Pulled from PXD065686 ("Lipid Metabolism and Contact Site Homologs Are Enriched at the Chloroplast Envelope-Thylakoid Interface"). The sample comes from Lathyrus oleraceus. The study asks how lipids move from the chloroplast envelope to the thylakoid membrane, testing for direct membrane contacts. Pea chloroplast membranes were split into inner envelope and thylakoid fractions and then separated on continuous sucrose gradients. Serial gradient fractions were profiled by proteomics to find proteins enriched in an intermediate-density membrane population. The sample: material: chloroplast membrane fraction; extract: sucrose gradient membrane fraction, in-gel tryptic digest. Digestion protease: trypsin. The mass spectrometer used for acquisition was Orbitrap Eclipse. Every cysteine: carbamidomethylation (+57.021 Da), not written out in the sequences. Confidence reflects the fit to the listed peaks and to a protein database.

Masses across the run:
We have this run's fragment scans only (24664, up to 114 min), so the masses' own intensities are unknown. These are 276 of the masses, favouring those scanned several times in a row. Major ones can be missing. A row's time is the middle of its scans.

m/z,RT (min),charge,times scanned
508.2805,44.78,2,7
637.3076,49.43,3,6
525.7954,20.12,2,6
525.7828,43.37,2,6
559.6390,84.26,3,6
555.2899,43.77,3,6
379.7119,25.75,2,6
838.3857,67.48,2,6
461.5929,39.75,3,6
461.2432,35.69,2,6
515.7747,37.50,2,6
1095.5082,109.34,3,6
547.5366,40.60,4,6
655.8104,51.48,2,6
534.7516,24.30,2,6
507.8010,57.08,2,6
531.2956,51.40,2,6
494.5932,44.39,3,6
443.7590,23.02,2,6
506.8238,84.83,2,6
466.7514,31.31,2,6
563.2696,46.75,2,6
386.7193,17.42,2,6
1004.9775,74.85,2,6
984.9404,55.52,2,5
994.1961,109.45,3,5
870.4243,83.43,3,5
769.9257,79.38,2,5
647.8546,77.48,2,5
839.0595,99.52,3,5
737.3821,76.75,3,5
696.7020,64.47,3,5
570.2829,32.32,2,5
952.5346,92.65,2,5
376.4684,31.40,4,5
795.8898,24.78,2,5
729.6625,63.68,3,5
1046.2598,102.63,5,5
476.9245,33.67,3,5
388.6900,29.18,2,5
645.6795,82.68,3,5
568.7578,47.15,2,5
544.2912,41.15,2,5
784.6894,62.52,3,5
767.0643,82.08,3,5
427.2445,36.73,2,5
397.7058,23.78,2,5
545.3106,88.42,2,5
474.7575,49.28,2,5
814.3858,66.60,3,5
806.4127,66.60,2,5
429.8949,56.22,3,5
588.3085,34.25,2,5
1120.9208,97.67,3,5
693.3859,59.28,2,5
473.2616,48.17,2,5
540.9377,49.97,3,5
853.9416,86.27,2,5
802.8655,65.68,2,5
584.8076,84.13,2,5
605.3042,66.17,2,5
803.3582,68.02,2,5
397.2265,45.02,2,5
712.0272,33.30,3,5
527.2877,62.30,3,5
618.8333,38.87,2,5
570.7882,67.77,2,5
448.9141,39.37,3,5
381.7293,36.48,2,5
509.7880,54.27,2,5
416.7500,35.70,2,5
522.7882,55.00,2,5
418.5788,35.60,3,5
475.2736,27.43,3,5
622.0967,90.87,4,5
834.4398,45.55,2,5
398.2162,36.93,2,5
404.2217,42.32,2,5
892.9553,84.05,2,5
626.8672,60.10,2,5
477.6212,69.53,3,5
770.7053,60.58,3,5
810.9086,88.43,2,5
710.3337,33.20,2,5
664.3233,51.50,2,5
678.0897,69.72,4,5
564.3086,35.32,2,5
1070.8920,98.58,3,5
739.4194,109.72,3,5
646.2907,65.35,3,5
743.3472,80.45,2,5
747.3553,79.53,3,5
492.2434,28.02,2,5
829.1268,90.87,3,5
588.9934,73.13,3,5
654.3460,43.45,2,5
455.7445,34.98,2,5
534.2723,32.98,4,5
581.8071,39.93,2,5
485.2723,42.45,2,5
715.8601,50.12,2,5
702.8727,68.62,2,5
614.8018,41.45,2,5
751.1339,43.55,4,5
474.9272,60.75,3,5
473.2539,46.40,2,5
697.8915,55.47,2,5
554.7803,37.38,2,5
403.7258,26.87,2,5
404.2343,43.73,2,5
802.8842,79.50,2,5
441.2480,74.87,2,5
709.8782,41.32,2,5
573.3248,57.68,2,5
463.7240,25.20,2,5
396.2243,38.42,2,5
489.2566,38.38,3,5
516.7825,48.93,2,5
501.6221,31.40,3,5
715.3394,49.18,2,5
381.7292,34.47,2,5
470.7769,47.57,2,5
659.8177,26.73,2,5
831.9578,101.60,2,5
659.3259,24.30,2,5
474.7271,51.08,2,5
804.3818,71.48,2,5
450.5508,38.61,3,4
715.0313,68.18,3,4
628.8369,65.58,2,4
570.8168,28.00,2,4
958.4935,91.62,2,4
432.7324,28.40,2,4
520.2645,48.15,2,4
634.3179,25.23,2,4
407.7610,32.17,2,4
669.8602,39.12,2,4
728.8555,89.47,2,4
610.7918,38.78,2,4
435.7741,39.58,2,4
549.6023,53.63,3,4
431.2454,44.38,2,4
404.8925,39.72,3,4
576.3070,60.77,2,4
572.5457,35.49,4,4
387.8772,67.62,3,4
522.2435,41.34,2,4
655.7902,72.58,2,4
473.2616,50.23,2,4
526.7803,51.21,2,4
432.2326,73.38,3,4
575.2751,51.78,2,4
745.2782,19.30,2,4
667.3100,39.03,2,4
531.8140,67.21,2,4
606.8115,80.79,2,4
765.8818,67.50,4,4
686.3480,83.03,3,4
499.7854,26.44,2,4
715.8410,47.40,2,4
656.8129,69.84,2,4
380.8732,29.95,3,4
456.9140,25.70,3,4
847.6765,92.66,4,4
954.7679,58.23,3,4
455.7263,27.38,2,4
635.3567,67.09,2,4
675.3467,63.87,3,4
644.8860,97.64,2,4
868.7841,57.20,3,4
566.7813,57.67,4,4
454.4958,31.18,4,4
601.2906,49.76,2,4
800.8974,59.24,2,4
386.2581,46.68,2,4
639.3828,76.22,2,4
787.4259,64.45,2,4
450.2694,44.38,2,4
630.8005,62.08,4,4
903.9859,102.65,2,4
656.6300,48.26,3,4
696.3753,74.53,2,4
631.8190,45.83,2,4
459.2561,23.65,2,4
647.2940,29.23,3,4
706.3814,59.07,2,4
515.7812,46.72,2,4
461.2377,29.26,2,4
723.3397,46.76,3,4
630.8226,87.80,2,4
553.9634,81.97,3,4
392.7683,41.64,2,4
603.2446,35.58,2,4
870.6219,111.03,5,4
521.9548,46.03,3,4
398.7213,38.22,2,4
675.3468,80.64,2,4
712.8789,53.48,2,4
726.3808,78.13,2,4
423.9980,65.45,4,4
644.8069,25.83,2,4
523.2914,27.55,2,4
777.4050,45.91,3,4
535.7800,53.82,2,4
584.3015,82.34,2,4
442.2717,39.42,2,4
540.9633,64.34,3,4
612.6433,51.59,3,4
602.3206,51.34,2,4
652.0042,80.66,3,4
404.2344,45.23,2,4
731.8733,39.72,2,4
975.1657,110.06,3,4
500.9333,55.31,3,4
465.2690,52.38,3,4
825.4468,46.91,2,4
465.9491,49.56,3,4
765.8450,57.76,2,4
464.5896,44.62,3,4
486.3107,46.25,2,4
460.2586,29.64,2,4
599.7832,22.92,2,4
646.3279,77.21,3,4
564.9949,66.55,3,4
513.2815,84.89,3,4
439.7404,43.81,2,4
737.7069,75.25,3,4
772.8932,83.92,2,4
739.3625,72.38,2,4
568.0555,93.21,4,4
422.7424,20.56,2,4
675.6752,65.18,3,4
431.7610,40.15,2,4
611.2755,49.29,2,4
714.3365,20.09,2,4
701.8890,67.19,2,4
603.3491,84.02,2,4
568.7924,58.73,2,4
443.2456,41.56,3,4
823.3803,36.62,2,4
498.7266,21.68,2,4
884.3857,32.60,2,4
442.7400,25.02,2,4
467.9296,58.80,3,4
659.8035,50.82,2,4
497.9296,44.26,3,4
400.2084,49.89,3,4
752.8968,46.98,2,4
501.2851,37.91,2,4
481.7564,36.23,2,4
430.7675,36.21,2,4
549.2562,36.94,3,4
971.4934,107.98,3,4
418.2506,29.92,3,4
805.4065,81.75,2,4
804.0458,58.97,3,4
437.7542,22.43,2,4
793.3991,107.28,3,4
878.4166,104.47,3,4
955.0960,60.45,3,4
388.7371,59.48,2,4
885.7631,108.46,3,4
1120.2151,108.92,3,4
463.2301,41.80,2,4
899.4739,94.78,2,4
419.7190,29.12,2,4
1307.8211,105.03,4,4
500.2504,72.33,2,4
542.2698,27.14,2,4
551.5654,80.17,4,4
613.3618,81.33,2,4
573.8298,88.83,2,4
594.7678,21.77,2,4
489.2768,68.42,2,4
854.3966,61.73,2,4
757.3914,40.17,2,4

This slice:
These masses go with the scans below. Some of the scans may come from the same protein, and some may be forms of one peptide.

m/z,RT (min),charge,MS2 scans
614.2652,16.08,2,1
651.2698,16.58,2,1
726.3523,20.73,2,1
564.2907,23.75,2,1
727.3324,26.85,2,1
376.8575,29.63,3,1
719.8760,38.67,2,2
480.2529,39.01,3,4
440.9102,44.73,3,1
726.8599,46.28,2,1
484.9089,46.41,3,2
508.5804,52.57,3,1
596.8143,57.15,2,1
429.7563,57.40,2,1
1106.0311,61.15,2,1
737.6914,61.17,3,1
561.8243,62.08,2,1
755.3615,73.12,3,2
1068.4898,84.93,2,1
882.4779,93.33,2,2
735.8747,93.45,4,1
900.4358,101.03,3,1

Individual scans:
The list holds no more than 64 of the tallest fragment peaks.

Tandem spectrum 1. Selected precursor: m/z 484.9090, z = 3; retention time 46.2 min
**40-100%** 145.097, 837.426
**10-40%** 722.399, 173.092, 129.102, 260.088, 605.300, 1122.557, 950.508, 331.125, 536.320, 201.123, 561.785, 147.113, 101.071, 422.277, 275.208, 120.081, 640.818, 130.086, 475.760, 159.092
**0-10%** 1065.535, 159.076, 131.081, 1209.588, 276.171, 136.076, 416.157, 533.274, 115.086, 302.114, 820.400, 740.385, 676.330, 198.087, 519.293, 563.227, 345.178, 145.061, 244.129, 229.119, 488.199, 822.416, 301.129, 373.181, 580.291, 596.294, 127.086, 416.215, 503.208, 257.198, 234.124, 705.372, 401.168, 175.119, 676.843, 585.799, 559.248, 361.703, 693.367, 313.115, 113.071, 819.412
Interpreted peaks: y(1) at 147.113, y(2) at 275.208, y(3) at 422.277, y(4) at 536.320, y(5) at 722.399, y(5)^2 at 361.703, y(6) at 837.426, y(7) at 950.508, y(7)^2 at 475.760, y(8) at 1065.535, y(8)^2 at 533.274, y(9) at 1122.557, y(9)^2 at 561.785, y(10) at 1209.588, y(10)^2 at 605.300, y(11)^2 at 640.818, y(12)^2 at 676.330, b(2) at 173.092, b(3) at 244.129, b(6) at 503.208, y(1)-H2O at 129.102, y(1)-NH3 at 130.086, y(2)-H2O at 257.198, y(4)-NH3 at 519.293, y(5)-NH3 at 705.372, y(6)-H2O at 819.412, y(6)-NH3 at 820.400, y(10)-H2O^2 at 596.294, a(2) at 145.097, int AS-CO at 131.081, int SG at 145.061, int AS at 159.076, int DI-CO at 201.123, int DI at 229.119, int SGD at 260.088, int FK at 276.171, int WN at 301.129, int DW at 302.114, int ASGD at 331.125, int GDID at 401.168, int DWN at 416.157, int DWNF at 563.227, F immonium at 120.081, W immonium at 159.092
Candidate: TAASGDIDWNFKK
Est. probability: 0.99
Protein: Clp R domain-containing protein (KIW84_013161, A0A9D5BJT6)

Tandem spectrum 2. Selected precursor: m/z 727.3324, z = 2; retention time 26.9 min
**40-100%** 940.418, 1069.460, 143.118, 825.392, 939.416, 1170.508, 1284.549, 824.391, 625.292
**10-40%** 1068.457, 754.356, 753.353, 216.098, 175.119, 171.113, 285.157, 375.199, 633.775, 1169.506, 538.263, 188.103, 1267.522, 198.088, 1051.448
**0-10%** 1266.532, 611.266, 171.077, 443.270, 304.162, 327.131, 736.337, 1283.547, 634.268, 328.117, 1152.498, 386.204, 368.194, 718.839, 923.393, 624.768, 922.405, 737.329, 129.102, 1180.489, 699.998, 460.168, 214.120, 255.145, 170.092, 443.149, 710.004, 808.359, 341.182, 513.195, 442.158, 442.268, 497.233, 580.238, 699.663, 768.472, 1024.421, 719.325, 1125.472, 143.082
Interpreted peaks: y(1) at 175.119, y(2) at 304.162, y(3) at 375.199, y(4) at 538.263, y(5) at 625.292, y(6) at 753.353, y(7) at 824.391, y(8) at 939.416, y(9) at 1068.457, y(10) at 1169.506, y(11) at 1283.547, b(2) at 171.113, b(3) at 285.157, b(4) at 386.204, y(11)-NH3 at 1266.532, b(4)-H2O at 368.194, b(5)-H2O at 497.233, a(2) at 143.118, int NT-CO at 188.103, int NT-H2O at 198.088, int VN at 214.120, int NT at 216.098, int NTED at 460.168
Candidate: AVNTEDAQSYAER
Est. probability: 0.99
Protein: Ras- protein RABA2a (KIW84_015913, A0A9D5BS48)

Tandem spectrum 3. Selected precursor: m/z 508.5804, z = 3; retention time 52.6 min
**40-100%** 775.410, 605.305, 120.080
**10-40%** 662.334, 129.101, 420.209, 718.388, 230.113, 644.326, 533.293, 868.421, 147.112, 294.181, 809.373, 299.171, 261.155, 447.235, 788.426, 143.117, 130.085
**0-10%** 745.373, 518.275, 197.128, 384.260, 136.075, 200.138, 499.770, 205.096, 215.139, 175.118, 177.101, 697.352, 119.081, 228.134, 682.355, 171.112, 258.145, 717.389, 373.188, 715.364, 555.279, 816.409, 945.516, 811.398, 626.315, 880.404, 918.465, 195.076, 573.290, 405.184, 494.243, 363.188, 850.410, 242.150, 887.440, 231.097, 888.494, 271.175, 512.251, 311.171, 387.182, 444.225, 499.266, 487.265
Interpreted peaks: y(1) at 147.112, y(3) at 363.188, y(4) at 420.209, y(5) at 533.293, y(6) at 662.334, y(7) at 809.373, y(7)^2 at 405.184, y(8) at 880.404, b(2) at 230.113, b(5) at 573.290, b(6) at 644.326, b(7) at 715.364, y(1)-H2O at 129.101, y(1)-NH3 at 130.085, y(2)-H2O at 258.145, y(7)-CH4SO at 745.373, y(7)-CH4SO^2 at 373.188, y(8)-CH4SO at 816.409, b(5)-H2O at 555.279, b(6)-H2O at 626.315, b(7)-H2O at 697.352
Candidate: TQITEAAM(ox)ELGSEK
Est. probability: 0.99
Protein: Nucleoid-associated protein (KIW84_040272, A0A9D4X9R7)
Probable co-eluting peptide: AGIGISAWNK (2+, m/z 508.78): b(3) at 242.150, y(2) at 261.155, b(4) at 299.171, y(3) at 447.235, y(4) at 518.275, y(5) at 605.305, y(6) at 718.388, y(7) at 775.410, y(8) at 888.494, y(9) at 945.516

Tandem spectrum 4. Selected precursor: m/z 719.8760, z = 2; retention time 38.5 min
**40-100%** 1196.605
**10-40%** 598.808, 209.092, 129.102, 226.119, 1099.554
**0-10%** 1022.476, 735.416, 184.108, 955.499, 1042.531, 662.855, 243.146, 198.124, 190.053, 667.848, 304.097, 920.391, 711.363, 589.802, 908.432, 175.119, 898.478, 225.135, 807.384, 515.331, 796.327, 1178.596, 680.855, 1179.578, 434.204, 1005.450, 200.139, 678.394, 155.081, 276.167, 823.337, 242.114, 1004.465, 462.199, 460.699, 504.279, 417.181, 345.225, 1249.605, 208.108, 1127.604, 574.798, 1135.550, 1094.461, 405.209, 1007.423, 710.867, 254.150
Interpreted peaks: y(1) at 175.119, y(3) at 345.225, y(5) at 515.331, y(6) at 678.394, y(7) at 735.416, y(8) at 898.478, y(9) at 955.499, y(10) at 1042.531, y(11) at 1099.554, y(12) at 1196.605, y(12)^2 at 598.808, y(13)^2 at 662.855, b(2) at 243.146, y(12)-H2O at 1178.596, y(12)-NH3 at 1179.578, y(12)-H2O^2 at 589.802, b(2)-H2O at 225.135, b(2)-NH3 at 226.119, p-H2O^2 at 710.867, p-NH3^2 at 711.363, int PG at 155.081, int PGS at 242.114, int PGSGY at 462.199
Candidate: NKPGSGYGYGLGIR
Est. probability: 0.99
Protein: Outer envelope protein 80 (KIW84_057916, A0A9D4X4X6)

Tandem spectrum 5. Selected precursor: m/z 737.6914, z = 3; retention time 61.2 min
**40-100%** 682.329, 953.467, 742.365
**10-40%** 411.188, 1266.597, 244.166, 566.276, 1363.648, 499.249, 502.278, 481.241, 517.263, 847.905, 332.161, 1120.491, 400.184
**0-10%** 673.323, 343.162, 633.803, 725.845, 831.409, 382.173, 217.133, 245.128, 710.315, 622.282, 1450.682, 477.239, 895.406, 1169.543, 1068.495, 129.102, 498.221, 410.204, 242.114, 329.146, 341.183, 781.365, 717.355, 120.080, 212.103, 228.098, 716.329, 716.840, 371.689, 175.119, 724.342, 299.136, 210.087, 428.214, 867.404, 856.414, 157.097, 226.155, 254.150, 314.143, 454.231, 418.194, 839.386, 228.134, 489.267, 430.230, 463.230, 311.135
Interpreted peaks: y(2) at 244.166, y(4) at 430.230, y(7)^2 at 371.689, y(8) at 856.414, y(9) at 953.467, y(9)^2 at 477.239, y(10) at 1068.495, y(11) at 1169.543, y(12) at 1266.597, y(12)^2 at 633.803, y(13) at 1363.648, y(13)^2 at 682.329, y(14) at 1450.682, y(14)^2 at 725.845, y(16)^2 at 847.905, b(5) at 418.194, b(6) at 517.263, y(1)-H2O at 129.102, y(2)-H2O at 226.155, y(8)-NH3 at 839.386, y(13)-H2O^2 at 673.323, y(14)-H2O^2 at 716.840, b(3)-H2O at 228.098, b(4)-H2O at 299.136, b(5)-H2O at 400.184, b(6)-H2O at 499.249, a(6) at 489.267, int PN at 212.103, int PF-CO at 217.133, int PF at 245.128, int PFS at 332.161, int PPTD at 411.188, int PPTDPN at 622.282, F immonium at 120.080
Candidate: ASSATVPFSPPTDPNPQSGEPK
Est. probability: 0.99
Protein: Clp R domain-containing protein (KIW84_013161, A0A9D5BJT6)

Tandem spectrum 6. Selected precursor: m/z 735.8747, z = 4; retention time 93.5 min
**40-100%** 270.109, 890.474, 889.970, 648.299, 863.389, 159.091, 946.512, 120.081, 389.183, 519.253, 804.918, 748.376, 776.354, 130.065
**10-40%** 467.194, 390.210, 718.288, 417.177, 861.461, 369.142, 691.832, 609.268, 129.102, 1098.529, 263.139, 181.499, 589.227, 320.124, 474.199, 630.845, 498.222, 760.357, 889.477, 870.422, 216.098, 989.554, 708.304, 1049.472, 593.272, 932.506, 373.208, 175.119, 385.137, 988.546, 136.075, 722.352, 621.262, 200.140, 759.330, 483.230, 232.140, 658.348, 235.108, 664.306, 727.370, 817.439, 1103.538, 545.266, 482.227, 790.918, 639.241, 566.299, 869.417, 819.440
Interpreted peaks: y(1) at 175.119, y(2) at 232.140, y(4) at 390.210, y(5) at 519.253, y(6) at 648.299, y(7) at 776.354, y(8) at 863.389, y(9) at 1049.472, b(13)^2 at 691.832, b(14)^2 at 748.376, b(15)^2 at 804.918, b(16)^2 at 861.461, b(17)^2 at 889.970, b(18)^2 at 946.512, y(7)-NH3 at 759.330, int SAG at 216.098, W immonium at 159.091, b(17)^2 13C at 890.474
Candidate: LKSGEEGETNVTHLLIGIWSQEESAGR
Est. probability: 0.99
Protein: Clp R domain-containing protein (KIW84_013161, A0A9D5BJT6)

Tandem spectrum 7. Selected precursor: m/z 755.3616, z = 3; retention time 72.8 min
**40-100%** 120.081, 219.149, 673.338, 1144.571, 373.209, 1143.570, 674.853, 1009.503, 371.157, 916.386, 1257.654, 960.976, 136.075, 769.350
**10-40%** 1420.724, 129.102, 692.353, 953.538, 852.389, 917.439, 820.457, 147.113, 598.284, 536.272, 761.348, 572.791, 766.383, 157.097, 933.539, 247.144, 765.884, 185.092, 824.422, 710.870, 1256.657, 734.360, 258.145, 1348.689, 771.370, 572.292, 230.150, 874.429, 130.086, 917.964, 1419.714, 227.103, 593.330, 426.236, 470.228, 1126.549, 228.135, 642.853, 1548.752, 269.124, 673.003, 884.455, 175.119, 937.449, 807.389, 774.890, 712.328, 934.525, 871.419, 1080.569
Interpreted peaks: y(1) at 147.113, y(5) at 593.330, y(7) at 820.457, y(8) at 933.539, y(9) at 1080.569, y(12) at 1348.689, y(12)^2 at 674.853, b(7) at 712.328, b(8) at 769.350, b(9) at 916.386, y(1)-H2O at 129.102, y(1)-NH3 at 130.086, y(12)-CH4SO^2 at 642.853, b(2)-NH3 at 227.103, b(9)-CH4SO at 852.389, int PGN at 269.124, F immonium at 120.081
Candidate: KDNEGPAGM(ox)PGNM(ox)LNLFEAVK
Est. probability: 0.90
Protein: Nucleoid-associated protein (KIW84_040272, A0A9D4X9R7)

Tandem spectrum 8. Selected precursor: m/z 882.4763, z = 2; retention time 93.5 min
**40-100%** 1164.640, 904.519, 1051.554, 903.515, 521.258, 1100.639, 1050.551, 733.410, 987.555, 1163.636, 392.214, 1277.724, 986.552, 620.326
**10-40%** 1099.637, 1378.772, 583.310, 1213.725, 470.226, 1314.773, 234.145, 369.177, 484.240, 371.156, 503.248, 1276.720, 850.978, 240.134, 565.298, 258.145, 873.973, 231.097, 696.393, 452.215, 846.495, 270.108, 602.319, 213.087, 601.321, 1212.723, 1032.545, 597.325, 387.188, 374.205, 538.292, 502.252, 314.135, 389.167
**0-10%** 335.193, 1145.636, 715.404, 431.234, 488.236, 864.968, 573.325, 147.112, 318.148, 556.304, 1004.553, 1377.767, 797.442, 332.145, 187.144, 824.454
Interpreted peaks: y(1) at 147.112, y(2) at 234.145, y(3) at 335.193, y(4) at 392.214, y(5) at 521.258, y(6) at 620.326, y(7) at 733.410, y(8) at 846.495, y(9) at 903.515, y(10) at 1050.551, y(11) at 1163.636, y(12) at 1276.720, y(13) at 1377.767, b(3) at 258.145, b(4) at 387.188, b(5) at 488.236, b(6) at 601.321, y(4)-H2O at 374.205, y(5)-H2O at 503.248, y(6)-H2O at 602.319, y(7)-H2O at 715.404, y(10)-CH4SO at 986.552, y(10)-H2O at 1032.545, y(11)-CH4SO at 1099.637, y(12)-CH4SO at 1212.723, b(3)-H2O at 240.134, b(4)-H2O at 369.177, b(5)-H2O at 470.226, b(6)-H2O at 583.310, b(7)-H2O at 696.393, b(8)-CH4SO at 797.442, a(6) at 573.325, p-NH3^2 at 873.973, int TE-H2O at 213.087, int TE at 231.097, int TET-H2O at 314.135, int LM(ox)G at 318.148, int TET at 332.145, int GTET at 389.167, int LLM(ox)G at 431.234, y(9) 13C at 904.519, y(10)-CH4SO 13C at 987.555
Candidate: VGTETLLM(ox)GILVEGTSK
Est. probability: 0.99
Protein: Clp R domain-containing protein (KIW84_013161, A0A9D5BJT6)

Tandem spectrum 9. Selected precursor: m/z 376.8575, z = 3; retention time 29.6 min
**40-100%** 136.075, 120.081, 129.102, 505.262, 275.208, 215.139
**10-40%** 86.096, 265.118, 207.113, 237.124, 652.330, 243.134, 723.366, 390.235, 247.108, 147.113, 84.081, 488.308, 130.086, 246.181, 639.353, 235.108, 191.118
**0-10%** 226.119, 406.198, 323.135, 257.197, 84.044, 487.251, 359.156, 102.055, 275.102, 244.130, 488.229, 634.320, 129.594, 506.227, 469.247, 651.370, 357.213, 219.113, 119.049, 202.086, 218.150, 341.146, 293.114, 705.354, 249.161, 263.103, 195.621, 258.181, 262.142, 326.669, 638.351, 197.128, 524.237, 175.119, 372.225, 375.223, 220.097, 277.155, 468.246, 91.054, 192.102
Interpreted peaks: y(1) at 147.113, y(2) at 275.208, y(3) at 390.235, y(3)^2 at 195.621, y(4) at 505.262, y(5) at 652.330, y(5)^2 at 326.669, y(6) at 723.366, b(2) at 243.134, b(3) at 406.198, y(1)-H2O at 129.102, y(1)-NH3 at 130.086, y(2)-H2O at 257.197, y(2)-NH3 at 258.181, y(2)-NH3^2 at 129.594, y(3)-H2O at 372.225, y(4)-H2O at 487.251, y(4)-H2O^2 at 244.130, y(5)-H2O at 634.320, y(6)-H2O at 705.354, a(2) at 215.139, int AF-CO at 191.118, int YA-CO at 207.113, int AF at 219.113, int YA at 235.108, int FN(deam) at 263.103, int EY-CO at 265.118, int EY-H2O at 275.102, int EY at 293.114, int N(deam)DK at 359.156, int FN(deam)DK at 506.227, E-H2O immonium at 84.044, K-NH3 immonium at 84.081, L/I immonium at 86.096, E immonium at 102.055, F immonium at 120.081, Y immonium at 136.075
Candidate: LEYAFN(deam)DKK
Est. probability: 0.99
Protein: Outer envelope protein 80 (KIW84_057916, A0A9D4X4X6)

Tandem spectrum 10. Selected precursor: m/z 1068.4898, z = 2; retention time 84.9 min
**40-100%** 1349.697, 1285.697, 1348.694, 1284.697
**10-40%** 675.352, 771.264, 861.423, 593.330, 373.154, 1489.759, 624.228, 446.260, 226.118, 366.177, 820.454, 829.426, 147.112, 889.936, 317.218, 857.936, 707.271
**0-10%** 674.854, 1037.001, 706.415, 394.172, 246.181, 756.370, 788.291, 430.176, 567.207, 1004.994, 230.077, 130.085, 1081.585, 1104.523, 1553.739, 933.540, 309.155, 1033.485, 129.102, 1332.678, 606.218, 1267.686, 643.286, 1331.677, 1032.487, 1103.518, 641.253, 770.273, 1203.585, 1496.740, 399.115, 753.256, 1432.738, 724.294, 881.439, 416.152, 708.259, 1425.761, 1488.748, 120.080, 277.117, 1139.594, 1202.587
Compared with scan 7, this peptide measures about 128.10 Da lighter. Shared peaks include that scan's y(1), y(5), y(7), y(8), y(12) and y(12)^2. Moved by the same mass: scan 7's b(8) to 641.253 (b(7) here), b(9) to 788.291 (b(8) here).
Interpreted peaks: y(1) at 147.112, y(2) at 246.181, y(3) at 317.218, y(4) at 446.260, y(5) at 593.330, y(6) at 706.415, y(7) at 820.454, y(8) at 933.540, y(12) at 1348.694, y(12)^2 at 674.854, b(2) at 230.077, b(7) at 641.253, b(8) at 788.291, y(1)-H2O at 129.102, y(1)-NH3 at 130.085, y(12)-CH4SO at 1284.697, y(12)-NH3 at 1331.677, y(14)-CH4SO at 1488.748, b(4)-NH3 at 399.115, b(6)-NH3 at 567.207, b(7)-NH3 at 624.228, b(8)-CH4SO at 724.294, b(8)-H2O at 770.273, b(8)-NH3 at 771.264, int GPA at 226.118, int PAGM(ox) at 373.154, int PGNM(ox)LN at 643.286, F immonium at 120.080, y(12)-CH4SO 13C at 1285.697, y(12)-NH3 13C at 1332.678
Candidate: DNEGPAGM(ox)PGNM(ox)LNLFEAVK
Est. probability: 0.99
Protein: Nucleoid-associated protein (KIW84_040272, A0A9D4X9R7)

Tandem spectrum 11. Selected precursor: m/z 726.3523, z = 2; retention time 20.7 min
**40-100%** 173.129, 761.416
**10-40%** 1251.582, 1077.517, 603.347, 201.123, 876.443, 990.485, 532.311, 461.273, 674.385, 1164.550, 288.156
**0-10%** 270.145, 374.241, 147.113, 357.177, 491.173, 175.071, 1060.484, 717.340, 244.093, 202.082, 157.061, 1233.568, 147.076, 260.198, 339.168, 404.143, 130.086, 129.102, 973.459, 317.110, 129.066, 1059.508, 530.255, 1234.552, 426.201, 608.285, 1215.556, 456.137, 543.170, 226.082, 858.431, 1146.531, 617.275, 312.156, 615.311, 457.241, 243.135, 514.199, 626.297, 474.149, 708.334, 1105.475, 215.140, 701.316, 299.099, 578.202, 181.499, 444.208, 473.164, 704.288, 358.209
Interpreted peaks: y(1) at 147.113, y(2) at 260.198, y(3) at 374.241, y(4) at 461.273, y(5) at 532.311, y(6) at 603.347, y(7) at 674.385, y(8) at 761.416, y(9) at 876.443, y(10) at 990.485, y(11) at 1077.517, y(12) at 1164.550, y(13) at 1251.582, y(13)^2 at 626.297, b(2) at 201.123, b(3) at 288.156, y(1)-H2O at 129.102, y(1)-NH3 at 130.086, y(9)-H2O at 858.431, y(10)-NH3 at 973.459, y(11)-H2O at 1059.508, y(11)-NH3 at 1060.484, y(11)-H2O^2 at 530.255, y(12)-H2O at 1146.531, y(13)-H2O at 1233.568, y(13)-NH3 at 1234.552, b(3)-H2O at 270.145, b(4)-H2O at 357.177, b(5)-H2O at 444.208, a(2) at 173.129, int SS-CO at 147.076, int SS-H2O at 157.061, int SS at 175.071, int SN at 202.082, int SND-H2O at 299.099, int SND at 317.110, int SSND at 404.143
Candidate: SLSSSNDSAAASNIK
Est. probability: 0.99
Protein: Ras- protein RABA2a (KIW84_015913, A0A9D5BS48)

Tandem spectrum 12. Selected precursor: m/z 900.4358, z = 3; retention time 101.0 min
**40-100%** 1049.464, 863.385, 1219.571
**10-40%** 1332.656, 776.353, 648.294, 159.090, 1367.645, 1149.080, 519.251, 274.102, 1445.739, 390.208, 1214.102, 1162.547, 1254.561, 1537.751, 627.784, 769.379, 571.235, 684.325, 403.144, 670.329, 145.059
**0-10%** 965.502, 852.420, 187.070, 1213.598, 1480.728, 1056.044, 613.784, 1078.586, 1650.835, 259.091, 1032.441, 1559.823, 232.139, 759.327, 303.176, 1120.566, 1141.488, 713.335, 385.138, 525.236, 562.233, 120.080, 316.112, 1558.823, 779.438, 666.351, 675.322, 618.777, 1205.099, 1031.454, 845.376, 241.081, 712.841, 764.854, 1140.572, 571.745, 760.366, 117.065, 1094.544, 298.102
Compared with scan 6, the neutral mass is about 241.18 Da lighter. The peaks in common include that scan's y(2), y(4), y(5), y(6), y(7), y(8) and y(9). Moved by the same mass, divided by the ion's charge: scan 6's b(13)^2 to 571.235 (b(11)^2 here), b(14)^2 to 627.784 (b(12)^2 here), b(15)^2 to 684.325 (b(13)^2 here), b(17)^2 to 769.379 (b(15)^2 here).
Interpreted peaks: y(2) at 232.139, y(3) at 303.176, y(4) at 390.208, y(5) at 519.251, y(6) at 648.294, y(7) at 776.353, y(8) at 863.385, y(9) at 1049.464, y(9)^2 at 525.236, y(10) at 1162.547, y(11) at 1219.571, y(12) at 1332.656, y(13) at 1445.739, y(14) at 1558.823, y(19)^2 at 1056.044, y(20)^2 at 1120.566, y(21)^2 at 1149.080, y(22)^2 at 1213.598, y(23)^3 at 852.420, b(2) at 145.059, b(3) at 274.102, b(4) at 403.144, b(11) at 1141.488, b(11)^2 at 571.235, b(12) at 1254.561, b(12)^2 at 627.784, b(13) at 1367.645, b(13)^2 at 684.325, b(14) at 1480.728, b(15) at 1537.751, b(15)^2 at 769.379, b(16) at 1650.835, y(7)-NH3 at 759.327, y(8)-H2O at 845.376, y(9)-H2O at 1031.454, y(9)-NH3 at 1032.441, y(21)-NH3^2 at 1140.572, y(22)-NH3^2 at 1205.099, b(4)-H2O at 385.138, b(11)-H2O^2 at 562.233, b(12)-H2O^2 at 618.777, b(13)-H2O^2 at 675.322, b(15)-H2O^2 at 760.366, a(2) at 117.065, int GE at 187.070, int EE-H2O at 241.081, int EE at 259.091, int GEE-H2O at 298.102, int GEE at 316.112, W immonium at 159.090, y(22)^2 13C at 1214.102, y(14) 13C at 1559.823
Candidate: SGEEGETNVTHLLIGIWSQEESAGR
Est. probability: 0.99
Protein: Clp R domain-containing protein (KIW84_013161, A0A9D5BJT6)

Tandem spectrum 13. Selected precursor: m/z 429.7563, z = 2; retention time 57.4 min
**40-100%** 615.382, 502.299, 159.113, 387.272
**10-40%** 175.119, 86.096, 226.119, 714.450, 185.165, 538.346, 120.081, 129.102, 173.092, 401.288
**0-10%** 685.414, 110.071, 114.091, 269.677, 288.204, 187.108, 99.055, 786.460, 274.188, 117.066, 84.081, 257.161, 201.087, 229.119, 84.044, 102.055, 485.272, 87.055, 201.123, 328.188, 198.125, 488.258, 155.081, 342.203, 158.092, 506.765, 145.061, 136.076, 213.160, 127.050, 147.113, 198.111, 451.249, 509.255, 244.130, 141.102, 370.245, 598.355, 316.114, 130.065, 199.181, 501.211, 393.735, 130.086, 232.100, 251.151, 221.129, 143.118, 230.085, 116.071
Interpreted peaks: y(1) at 175.119, y(2) at 288.204, y(3) at 387.272, y(4) at 502.299, y(5) at 615.382, b(2) at 244.130, y(1)-NH3 at 158.092, y(3)-NH3 at 370.245, y(4)-NH3 at 485.272, y(5)-NH3 at 598.355, b(2)-H2O at 226.119, int VL-CO at 185.165, int DL-CO at 201.123, int VL at 213.160, int DL at 229.119, int LDV at 328.188, K-NH3 immonium at 84.081, L/I immonium at 86.096
Candidate: KDLDVLR
Est. probability: 0.98
Protein: Uncharacterized protein (KIW84_063058, A0A9D5A943)
Probable co-eluting peptide: SVAEDTFHIIR (3+, m/z 429.89): b(2) at 187.108, y(3) at 401.288, y(4) at 538.346, y(5) at 685.414, y(6) at 786.460

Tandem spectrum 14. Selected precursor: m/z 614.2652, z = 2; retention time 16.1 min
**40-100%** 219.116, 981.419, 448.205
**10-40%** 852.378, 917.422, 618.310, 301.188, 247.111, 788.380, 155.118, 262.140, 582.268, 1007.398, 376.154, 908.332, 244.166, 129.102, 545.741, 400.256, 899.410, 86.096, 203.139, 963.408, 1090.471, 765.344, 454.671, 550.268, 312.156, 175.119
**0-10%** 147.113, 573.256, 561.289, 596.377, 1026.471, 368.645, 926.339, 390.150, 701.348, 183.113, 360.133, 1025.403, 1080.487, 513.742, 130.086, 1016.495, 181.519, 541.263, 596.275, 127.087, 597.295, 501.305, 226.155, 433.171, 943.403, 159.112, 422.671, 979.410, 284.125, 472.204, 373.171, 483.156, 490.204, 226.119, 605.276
Interpreted peaks: y(1) at 147.113, y(2) at 262.140, y(4) at 448.205, y(5) at 561.289, y(6) at 618.310, y(7) at 765.344, y(8) at 852.378, y(9) at 981.419, y(10) at 1080.487, b(2) at 247.111, b(3) at 376.154, y(1)-H2O at 129.102, y(1)-NH3 at 130.086, y(3)-H2O at 373.171, y(7)-CH4SO at 701.348, y(8)-CH4SO at 788.380, y(9)-CH4SO at 917.422, y(9)-H2O at 963.408, y(10)-CH4SO at 1016.495, b(2)-CH4SO at 183.113, b(3)-CH4SO at 312.156, a(2) at 219.116, p-CH4SO^2 at 582.268, L/I immonium at 86.096
Candidate: M(ox)VESM(ox)GIGEDK
Est. probability: 0.99
Protein: Thioredoxin domain-containing protein (KIW84_031585, A0A9D4XQW7)

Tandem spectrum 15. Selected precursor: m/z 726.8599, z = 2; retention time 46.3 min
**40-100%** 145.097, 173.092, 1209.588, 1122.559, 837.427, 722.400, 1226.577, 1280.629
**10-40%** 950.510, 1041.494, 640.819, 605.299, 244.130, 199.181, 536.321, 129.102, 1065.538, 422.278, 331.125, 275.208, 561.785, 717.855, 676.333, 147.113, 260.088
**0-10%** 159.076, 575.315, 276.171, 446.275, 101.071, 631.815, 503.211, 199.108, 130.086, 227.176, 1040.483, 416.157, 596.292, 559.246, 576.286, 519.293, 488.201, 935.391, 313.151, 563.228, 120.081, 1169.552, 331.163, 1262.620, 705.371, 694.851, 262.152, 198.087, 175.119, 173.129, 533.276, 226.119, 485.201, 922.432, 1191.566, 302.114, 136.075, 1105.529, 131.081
The same neutral mass as scan 1, in a different charge state and at about the same time. The peaks in common include scan 1's y(8), y(8)^2, y(9), y(9)^2, y(10), y(10)^2, y(11)^2 and y(12)^2.
Interpreted peaks: y(1) at 147.113, y(2) at 275.208, y(3) at 422.278, y(4) at 536.321, y(5) at 722.400, y(6) at 837.427, y(7) at 950.510, y(8) at 1065.538, y(8)^2 at 533.276, y(9) at 1122.559, y(9)^2 at 561.785, y(10) at 1209.588, y(10)^2 at 605.299, y(11) at 1280.629, y(11)^2 at 640.819, y(12)^2 at 676.333, b(2) at 173.092, b(3) at 244.130, b(4) at 331.163, b(6) at 503.211, y(1)-H2O at 129.102, y(1)-NH3 at 130.086, y(4)-NH3 at 519.293, y(5)-NH3 at 705.371, y(9)-NH3 at 1105.529, y(10)-H2O^2 at 596.292, y(11)-H2O at 1262.620, y(11)-H2O^2 at 631.815, b(3)-H2O at 226.119, b(4)-H2O at 313.151, b(6)-H2O at 485.201, a(2) at 145.097, p-H2O^2 at 717.855, int AS-CO at 131.081, int AS at 159.076, int SGD at 260.088, int FK at 276.171, int DW at 302.114, int ASGD at 331.125, int DWN at 416.157, int DWNF at 563.228, F immonium at 120.081
Candidate: TAASGDIDWNFKK
Est. probability: 0.99
Protein: Clp R domain-containing protein (KIW84_013161, A0A9D5BJT6)

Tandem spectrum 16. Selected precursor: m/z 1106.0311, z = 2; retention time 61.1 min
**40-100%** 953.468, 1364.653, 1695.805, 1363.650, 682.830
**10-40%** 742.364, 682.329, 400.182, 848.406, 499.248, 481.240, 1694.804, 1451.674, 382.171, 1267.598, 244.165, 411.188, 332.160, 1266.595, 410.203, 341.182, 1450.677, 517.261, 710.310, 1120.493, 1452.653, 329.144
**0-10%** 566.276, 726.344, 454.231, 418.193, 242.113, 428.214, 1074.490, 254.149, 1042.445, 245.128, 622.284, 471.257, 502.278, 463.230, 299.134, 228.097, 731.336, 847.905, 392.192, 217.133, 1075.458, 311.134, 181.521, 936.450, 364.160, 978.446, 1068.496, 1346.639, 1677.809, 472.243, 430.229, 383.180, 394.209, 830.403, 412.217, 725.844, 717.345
Same neutral mass as scan 5, at another charge and at about the same time. Recurring here: scan 5's y(9), y(10), y(12), y(13), y(13)^2, y(14), y(14)^2 and y(16)^2.
Interpreted peaks: y(2) at 244.165, y(4) at 430.229, y(9) at 953.468, y(10) at 1068.496, y(12) at 1266.595, y(13) at 1363.650, y(13)^2 at 682.329, y(14) at 1450.677, y(14)^2 at 725.844, y(16)^2 at 847.905, b(5) at 418.193, b(6) at 517.261, b(9) at 848.406, b(17) at 1694.804, y(4)-H2O at 412.217, y(9)-NH3 at 936.450, b(3)-H2O at 228.097, b(4)-H2O at 299.134, b(5)-H2O at 400.182, b(6)-H2O at 499.248, b(9)-H2O at 830.403, b(15)-H2O at 1451.674, b(15)-NH3 at 1452.653, int PF-CO at 217.133, int PF at 245.128, int PFS at 332.160, int PPTD at 411.188, int PPTDPN at 622.284, y(13)^2 13C at 682.830, y(12) 13C at 1267.598, y(13) 13C at 1364.653
Candidate: ASSATVPFSPPTDPNPQSGEPK
Est. probability: 0.99
Protein: Clp R domain-containing protein (KIW84_013161, A0A9D5BJT6)

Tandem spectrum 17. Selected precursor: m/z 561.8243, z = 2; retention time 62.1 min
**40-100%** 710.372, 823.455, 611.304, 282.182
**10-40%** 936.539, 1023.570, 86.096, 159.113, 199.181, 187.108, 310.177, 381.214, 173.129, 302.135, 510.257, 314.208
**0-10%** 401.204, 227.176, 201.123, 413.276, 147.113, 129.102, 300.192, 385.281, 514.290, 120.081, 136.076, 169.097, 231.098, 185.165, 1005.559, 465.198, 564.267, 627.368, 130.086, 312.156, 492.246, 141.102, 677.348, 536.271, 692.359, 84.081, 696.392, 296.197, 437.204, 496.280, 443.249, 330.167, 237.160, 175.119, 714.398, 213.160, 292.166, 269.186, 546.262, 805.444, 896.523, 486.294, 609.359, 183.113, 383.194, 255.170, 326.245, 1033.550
Interpreted peaks: y(1) at 147.113, y(2) at 310.177, y(3) at 381.214, y(4) at 510.257, y(5) at 611.304, y(6) at 710.372, y(7) at 823.455, y(8) at 936.539, y(9) at 1023.570, b(2) at 187.108, b(3) at 300.192, b(4) at 413.276, y(1)-H2O at 129.102, y(1)-NH3 at 130.086, y(2)-H2O at 292.166, y(4)-H2O at 492.246, y(6)-H2O at 692.359, y(7)-H2O at 805.444, y(9)-H2O at 1005.559, b(2)-H2O at 169.097, b(3)-H2O at 282.182, a(2) at 159.113, a(4) at 385.281, int SL-CO at 173.129, int SL-H2O at 183.113, int LV-CO at 185.165, int LL-CO at 199.181, int SL at 201.123, int LV at 213.160, int LL at 227.176, int TE at 231.098, int SLL-H2O at 296.197, int TEA at 302.135, int VTE-H2O at 312.156, int SLL at 314.208, int LLV at 326.245, int VTE at 330.167, int VTEA at 401.204, int LVTE at 443.249, int TEAY at 465.198, K-NH3 immonium at 84.081, L/I immonium at 86.096, Y immonium at 136.076
Candidate: VSLLVTEAYK
Est. probability: 0.99
Protein: Nucleoid-associated protein (KIW84_040272, A0A9D4X9R7)

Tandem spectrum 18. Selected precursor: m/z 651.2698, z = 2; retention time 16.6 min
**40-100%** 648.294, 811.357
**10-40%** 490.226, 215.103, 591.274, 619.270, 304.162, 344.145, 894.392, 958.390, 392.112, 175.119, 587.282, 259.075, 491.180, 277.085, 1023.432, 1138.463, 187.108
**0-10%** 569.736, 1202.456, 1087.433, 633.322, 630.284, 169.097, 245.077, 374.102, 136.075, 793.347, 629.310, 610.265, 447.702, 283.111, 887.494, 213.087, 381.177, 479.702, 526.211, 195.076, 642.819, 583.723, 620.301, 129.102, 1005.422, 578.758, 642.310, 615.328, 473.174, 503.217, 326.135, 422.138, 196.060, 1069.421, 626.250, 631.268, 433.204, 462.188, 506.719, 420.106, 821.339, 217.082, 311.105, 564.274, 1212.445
Interpreted peaks: y(1) at 175.119, y(2) at 304.162, y(3) at 433.204, y(4) at 490.226, y(5) at 591.274, y(6) at 648.294, y(7) at 811.357, y(8) at 958.390, y(8)^2 at 479.702, y(9) at 1087.433, y(10) at 1202.456, b(2) at 215.103, b(3) at 344.145, b(4) at 491.180, y(6)-H2O at 630.284, y(6)-NH3 at 631.268, y(7)-H2O at 793.347, y(8)-CH4SO at 894.392, y(8)-CH4SO^2 at 447.702, y(9)-CH4SO at 1023.432, y(9)-H2O at 1069.421, y(10)-CH4SO at 1138.463, b(3)-H2O at 326.135, b(4)-H2O at 473.174, a(2) at 187.108, p-CH4SO^2 at 619.270, int DE-CO at 217.082, int DE at 245.077, int EM(ox)-H2O at 259.075, int EM(ox) at 277.085, int M(ox)Y-CO at 283.111, int M(ox)Y at 311.105, int DEM(ox)-H2O at 374.102, int DEM(ox) at 392.112, Y immonium at 136.075
Candidate: VDEM(ox)YGTGEER
Est. probability: 0.99
Protein: Thioredoxin domain-containing protein (KIW84_031585, A0A9D4XQW7)

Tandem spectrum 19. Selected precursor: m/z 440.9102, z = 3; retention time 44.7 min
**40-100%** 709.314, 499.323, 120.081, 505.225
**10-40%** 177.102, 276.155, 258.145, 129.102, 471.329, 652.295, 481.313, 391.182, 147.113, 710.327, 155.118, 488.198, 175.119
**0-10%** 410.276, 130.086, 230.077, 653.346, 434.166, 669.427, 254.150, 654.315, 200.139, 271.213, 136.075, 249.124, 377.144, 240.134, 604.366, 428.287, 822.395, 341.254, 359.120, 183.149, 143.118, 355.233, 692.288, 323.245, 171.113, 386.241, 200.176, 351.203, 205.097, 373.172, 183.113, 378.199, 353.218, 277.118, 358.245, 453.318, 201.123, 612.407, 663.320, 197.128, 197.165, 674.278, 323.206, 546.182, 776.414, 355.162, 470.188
Interpreted peaks: y(1) at 147.113, y(2) at 276.155, y(3) at 391.182, y(4) at 505.225, y(5) at 652.295, y(6) at 709.314, y(6)^2 at 355.162, y(7) at 822.395, b(3) at 341.254, b(4) at 428.287, b(5) at 499.323, b(6) at 612.407, b(7) at 669.427, y(1)-H2O at 129.102, y(1)-NH3 at 130.086, y(2)-H2O at 258.145, y(3)-H2O at 373.172, y(4)-NH3 at 488.198, y(6)-NH3 at 692.288, b(3)-H2O at 323.245, b(4)-H2O at 410.276, b(5)-H2O at 481.313, a(2) at 200.176, a(5) at 471.329, int LG-CO at 143.118, int LG at 171.113, int GF-CO at 177.102, int LS-H2O at 183.113, int LS at 201.123, int GF at 205.097, int ND at 230.077, int NDE at 359.120, int FND at 377.144, int GFND at 434.166, F immonium at 120.081
Candidate: KVLSALGFNDEK
Est. probability: 0.99
Protein: Clp R domain-containing protein (KIW84_013161, A0A9D5BJT6)

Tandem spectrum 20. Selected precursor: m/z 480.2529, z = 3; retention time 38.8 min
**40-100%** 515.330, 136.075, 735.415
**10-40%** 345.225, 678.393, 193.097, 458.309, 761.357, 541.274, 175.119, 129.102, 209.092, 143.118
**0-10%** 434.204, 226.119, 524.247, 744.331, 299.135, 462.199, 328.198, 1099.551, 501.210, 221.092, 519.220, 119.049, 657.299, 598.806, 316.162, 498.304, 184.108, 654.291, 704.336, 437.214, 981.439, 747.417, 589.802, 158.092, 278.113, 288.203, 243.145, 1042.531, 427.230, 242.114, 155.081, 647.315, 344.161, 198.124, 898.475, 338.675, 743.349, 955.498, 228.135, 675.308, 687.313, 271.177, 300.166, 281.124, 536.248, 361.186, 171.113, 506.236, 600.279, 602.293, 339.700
The same neutral mass as scan 4, in a different charge state and at about the same time. Recurring here: scan 4's y(5), y(6), y(7), y(8), y(9), y(10), y(11) and y(12)^2.
Interpreted peaks: y(1) at 175.119, y(2) at 288.203, y(3) at 345.225, y(4) at 458.309, y(5) at 515.330, y(6) at 678.393, y(6)^2 at 339.700, y(7) at 735.415, y(8) at 898.475, y(9) at 955.498, y(10) at 1042.531, y(11) at 1099.551, y(12)^2 at 598.806, b(2) at 243.145, b(6) at 541.274, b(7) at 704.336, b(8) at 761.357, b(10) at 981.439, y(1)-NH3 at 158.092, y(2)-NH3 at 271.177, y(3)-NH3 at 328.198, y(5)-NH3 at 498.304, y(12)-H2O^2 at 589.802, b(2)-NH3 at 226.119, b(6)-NH3 at 524.247, b(7)-NH3 at 687.313, b(7)-NH3^2 at 344.161, b(8)-H2O at 743.349, b(8)-NH3 at 744.331, int GL-CO at 143.118, int PG at 155.081, int GL at 171.113, int GY-CO at 193.097, int GY at 221.092, int GLG at 228.135, int PGS at 242.114, int GYG at 278.113, int PGSG at 299.135, int PGSGY at 462.199, int PGSGYG at 519.220, Y immonium at 136.075
Candidate: NKPGSGYGYGLGIR
Est. probability: 0.98
Protein: Outer envelope protein 80 (KIW84_057916, A0A9D4X4X6)

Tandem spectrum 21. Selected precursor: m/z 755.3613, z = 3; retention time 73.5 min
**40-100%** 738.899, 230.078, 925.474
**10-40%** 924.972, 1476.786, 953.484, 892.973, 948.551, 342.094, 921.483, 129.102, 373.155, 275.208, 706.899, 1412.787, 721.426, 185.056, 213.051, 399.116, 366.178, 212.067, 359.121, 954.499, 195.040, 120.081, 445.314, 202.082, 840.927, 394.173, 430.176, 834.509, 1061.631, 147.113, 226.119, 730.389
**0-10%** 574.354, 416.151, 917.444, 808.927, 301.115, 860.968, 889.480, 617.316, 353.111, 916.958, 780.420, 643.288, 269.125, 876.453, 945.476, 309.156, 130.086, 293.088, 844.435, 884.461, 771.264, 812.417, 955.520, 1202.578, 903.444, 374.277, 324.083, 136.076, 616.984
Against scan 10, this peptide measures about 128.10 Da heavier. The peaks in common include that scan's b(2) and y(1). Moved by the same mass: that scan's y(2) to 374.277 (y(3) here), y(3) to 445.314 (y(4) here), y(4) to 574.354 (y(5) here), y(5) to 721.426 (y(6) here), y(6) to 834.509 (y(7) here).
Interpreted peaks: y(1) at 147.113, y(2) at 275.208, y(3) at 374.277, y(4) at 445.314, y(5) at 574.354, y(6) at 721.426, y(7) at 834.509, y(8) at 948.551, y(9) at 1061.631, y(13) at 1476.786, y(13)^2 at 738.899, y(14)^2 at 812.417, y(15)^2 at 840.927, y(16)^2 at 876.453, y(17)^2 at 924.972, y(18)^2 at 953.484, b(2) at 230.078, b(3) at 359.121, y(1)-H2O at 129.102, y(1)-NH3 at 130.086, y(13)-CH4SO at 1412.787, y(13)-CH4SO^2 at 706.899, y(13)-NH3^2 at 730.389, y(14)-CH4SO^2 at 780.420, y(15)-CH4SO^2 at 808.927, y(17)-CH4SO^2 at 892.973, y(18)-CH4SO^2 at 921.483, b(2)-H2O at 212.067, b(2)-NH3 at 213.051, b(3)-NH3 at 342.094, b(4)-NH3 at 399.116, b(8)-NH3 at 771.264, a(2) at 202.082, int GPA at 226.119, int PGN at 269.125, int NEG at 301.115, int PAGM(ox) at 373.155, int PGNM(ox)LN at 643.288, F immonium at 120.081, y(17)^2 13C at 925.474
Candidate: DNEGPAGM(ox)PGNM(ox)LNLFEAVKK
Est. probability: 0.99
Protein: Nucleoid-associated protein (KIW84_040272, A0A9D4X9R7)

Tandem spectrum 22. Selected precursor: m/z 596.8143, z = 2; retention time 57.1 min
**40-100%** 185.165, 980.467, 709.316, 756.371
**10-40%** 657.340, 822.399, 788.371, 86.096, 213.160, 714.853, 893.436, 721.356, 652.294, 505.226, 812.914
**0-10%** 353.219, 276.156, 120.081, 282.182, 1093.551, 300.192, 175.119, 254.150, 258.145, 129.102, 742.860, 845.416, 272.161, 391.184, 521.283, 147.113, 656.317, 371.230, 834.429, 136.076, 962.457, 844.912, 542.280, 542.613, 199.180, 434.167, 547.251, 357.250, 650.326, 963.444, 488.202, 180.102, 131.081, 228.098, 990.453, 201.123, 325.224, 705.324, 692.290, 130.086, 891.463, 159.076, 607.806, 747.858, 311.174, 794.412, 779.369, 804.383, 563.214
Compared with scan 19, this peptide measures about 128.09 Da lighter. The peaks in common include that scan's y(1), y(2), y(3), y(4), y(5), y(6) and y(7). Shifted by that mass: scan 19's b(3) to 213.160 (b(2) here), b(4) to 300.192 (b(3) here), b(5) to 371.230 (b(4) here).
Interpreted peaks: y(1) at 147.113, y(2) at 276.156, y(3) at 391.184, y(4) at 505.226, y(5) at 652.294, y(6) at 709.316, y(7) at 822.399, y(8) at 893.436, y(9) at 980.467, y(10) at 1093.551, b(2) at 213.160, b(3) at 300.192, b(4) at 371.230, y(1)-H2O at 129.102, y(1)-NH3 at 130.086, y(2)-H2O at 258.145, y(4)-NH3 at 488.202, y(6)-NH3 at 692.290, y(7)-H2O at 804.383, y(9)-H2O at 962.457, y(9)-NH3 at 963.444, b(3)-H2O at 282.182, b(4)-H2O at 353.219, a(2) at 185.165, int SA-CO at 131.081, int SA at 159.076, int LS at 201.123, int LSA-H2O at 254.150, int LSA at 272.161, int GFND at 434.167, L/I immonium at 86.096, F immonium at 120.081
Candidate: VLSALGFNDEK
Est. probability: 0.99
Protein: Clp R domain-containing protein (KIW84_013161, A0A9D5BJT6)

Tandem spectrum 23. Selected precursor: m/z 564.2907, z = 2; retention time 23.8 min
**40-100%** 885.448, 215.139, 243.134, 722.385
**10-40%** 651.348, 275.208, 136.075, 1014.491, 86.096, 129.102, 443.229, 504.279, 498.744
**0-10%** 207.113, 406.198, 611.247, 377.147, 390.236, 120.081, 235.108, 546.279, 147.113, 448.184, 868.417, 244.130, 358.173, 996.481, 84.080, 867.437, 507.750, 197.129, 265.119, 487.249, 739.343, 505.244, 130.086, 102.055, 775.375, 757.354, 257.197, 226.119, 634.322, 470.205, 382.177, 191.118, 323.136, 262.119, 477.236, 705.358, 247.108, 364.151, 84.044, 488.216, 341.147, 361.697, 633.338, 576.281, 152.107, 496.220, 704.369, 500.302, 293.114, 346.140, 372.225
Compared with scan 9, the neutral mass is about 0.98 Da lighter. Recurring here: scan 9's b(2), b(3), y(1), y(2) and y(3). Moved by the same mass: that scan's y(4) to 504.279, y(5) to 651.348, y(6) to 722.385.
Interpreted peaks: y(1) at 147.113, y(2) at 275.208, y(3) at 390.236, y(4) at 504.279, y(5) at 651.348, y(6) at 722.385, y(6)^2 at 361.697, y(7) at 885.448, y(7)^2 at 443.229, y(8) at 1014.491, y(8)^2 at 507.750, b(2) at 243.134, b(3) at 406.198, b(4) at 477.236, y(1)-H2O at 129.102, y(1)-NH3 at 130.086, y(2)-H2O at 257.197, y(3)-H2O at 372.225, y(4)-NH3 at 487.249, y(4)-NH3^2 at 244.130, y(5)-H2O at 633.338, y(5)-NH3 at 634.322, y(6)-H2O at 704.369, y(6)-NH3 at 705.358, y(7)-H2O at 867.437, y(7)-NH3 at 868.417, y(8)-H2O at 996.481, y(8)-H2O^2 at 498.744, a(2) at 215.139, int YA-CO at 207.113, int YA at 235.108, int FN at 262.119, int EY-CO at 265.119, int EY at 293.114, int EYA-H2O at 346.140, int NDK at 358.173, int EYA at 364.151, int FND at 377.147, int YAF at 382.177, int AFND at 448.184, int YAFN at 496.220, int FNDK at 505.244, E-H2O immonium at 84.044, K-NH3 immonium at 84.080, L/I immonium at 86.096, E immonium at 102.055, F immonium at 120.081, Y immonium at 136.075
Candidate: LEYAFNDKK
Est. probability: 0.99
Protein: Outer envelope protein 80 (KIW84_057916, A0A9D4X4X6)

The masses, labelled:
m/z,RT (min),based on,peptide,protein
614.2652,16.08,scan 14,M(ox)VESM(ox)GIGEDK,Thioredoxin domain-containing protein (A0A9D4XQW7)
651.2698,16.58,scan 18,VDEM(ox)YGTGEER,Thioredoxin domain-containing protein (A0A9D4XQW7)
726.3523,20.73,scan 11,SLSSSNDSAAASNIK,Ras- protein RABA2a (A0A9D5BS48)
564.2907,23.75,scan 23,LEYAFNDKK,Outer envelope protein 80 (A0A9D4X4X6)
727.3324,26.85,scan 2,AVNTEDAQSYAER,Ras- protein RABA2a (A0A9D5BS48)
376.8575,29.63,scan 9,LEYAFN(deam)DKK,Outer envelope protein 80 (A0A9D4X4X6)
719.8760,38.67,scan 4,NKPGSGYGYGLGIR,Outer envelope protein 80 (A0A9D4X4X6)
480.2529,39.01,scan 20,NKPGSGYGYGLGIR,Outer envelope protein 80 (A0A9D4X4X6)
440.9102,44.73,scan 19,KVLSALGFNDEK,Clp R domain-containing protein (A0A9D5BJT6)
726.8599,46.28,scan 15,TAASGDIDWNFKK,Clp R domain-containing protein (A0A9D5BJT6)
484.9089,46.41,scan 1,TAASGDIDWNFKK,Clp R domain-containing protein (A0A9D5BJT6)
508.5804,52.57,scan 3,TQITEAAM(ox)ELGSEK,Nucleoid-associated protein (A0A9D4X9R7)
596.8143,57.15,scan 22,VLSALGFNDEK,Clp R domain-containing protein (A0A9D5BJT6)
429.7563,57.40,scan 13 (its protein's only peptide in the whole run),KDLDVLR,Uncharacterized protein (A0A9D5A943) (rests on one peptide)
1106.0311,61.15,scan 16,ASSATVPFSPPTDPNPQSGEPK,Clp R domain-containing protein (A0A9D5BJT6)
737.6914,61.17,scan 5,ASSATVPFSPPTDPNPQSGEPK,Clp R domain-containing protein (A0A9D5BJT6)
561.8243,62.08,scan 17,VSLLVTEAYK,Nucleoid-associated protein (A0A9D4X9R7)
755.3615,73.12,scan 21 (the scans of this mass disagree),DNEGPAGM(ox)PGNM(ox)LNLFEAVKK,Nucleoid-associated protein (A0A9D4X9R7)
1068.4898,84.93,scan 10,DNEGPAGM(ox)PGNM(ox)LNLFEAVK,Nucleoid-associated protein (A0A9D4X9R7)
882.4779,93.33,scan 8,VGTETLLM(ox)GILVEGTSK,Clp R domain-containing protein (A0A9D5BJT6)
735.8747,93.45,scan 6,LKSGEEGETNVTHLLIGIWSQEESAGR,Clp R domain-containing protein (A0A9D5BJT6)
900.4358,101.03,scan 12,SGEEGETNVTHLLIGIWSQEESAGR,Clp R domain-containing protein (A0A9D5BJT6)

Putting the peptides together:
- Scans 1, 5, 6, 8, 12, 15, 16, 19 and 22: 7 peptides of Clp R domain-containing protein (KIW84_013161, A0A9D5BJT6). These scans cover residues 69-90, 120-136, 190-228 and 235-247 of its 249 residues.
- Scans 2 and 11: 2 peptides of Ras- protein RABA2a (KIW84_015913, A0A9D5BS48). These scans cover residues 134-146 and 181-195 of its 217 residues.
- Scans 3, 7, 10, 17 and 21: 5 peptides of Nucleoid-associated protein (KIW84_040272, A0A9D4X9R7). These scans cover residues 67-88 and 131-154 of its 186 residues.
- Scans 4, 9, 20 and 23: 2 peptides of Outer envelope protein 80 (KIW84_057916, A0A9D4X4X6). These scans cover residues 657-670 and 680-688 of its 700 residues.
- Scans 14 and 18: 2 peptides of Thioredoxin domain-containing protein (KIW84_031585, A0A9D4XQW7). These scans cover residues 11-21 and 125-135 of its 144 residues.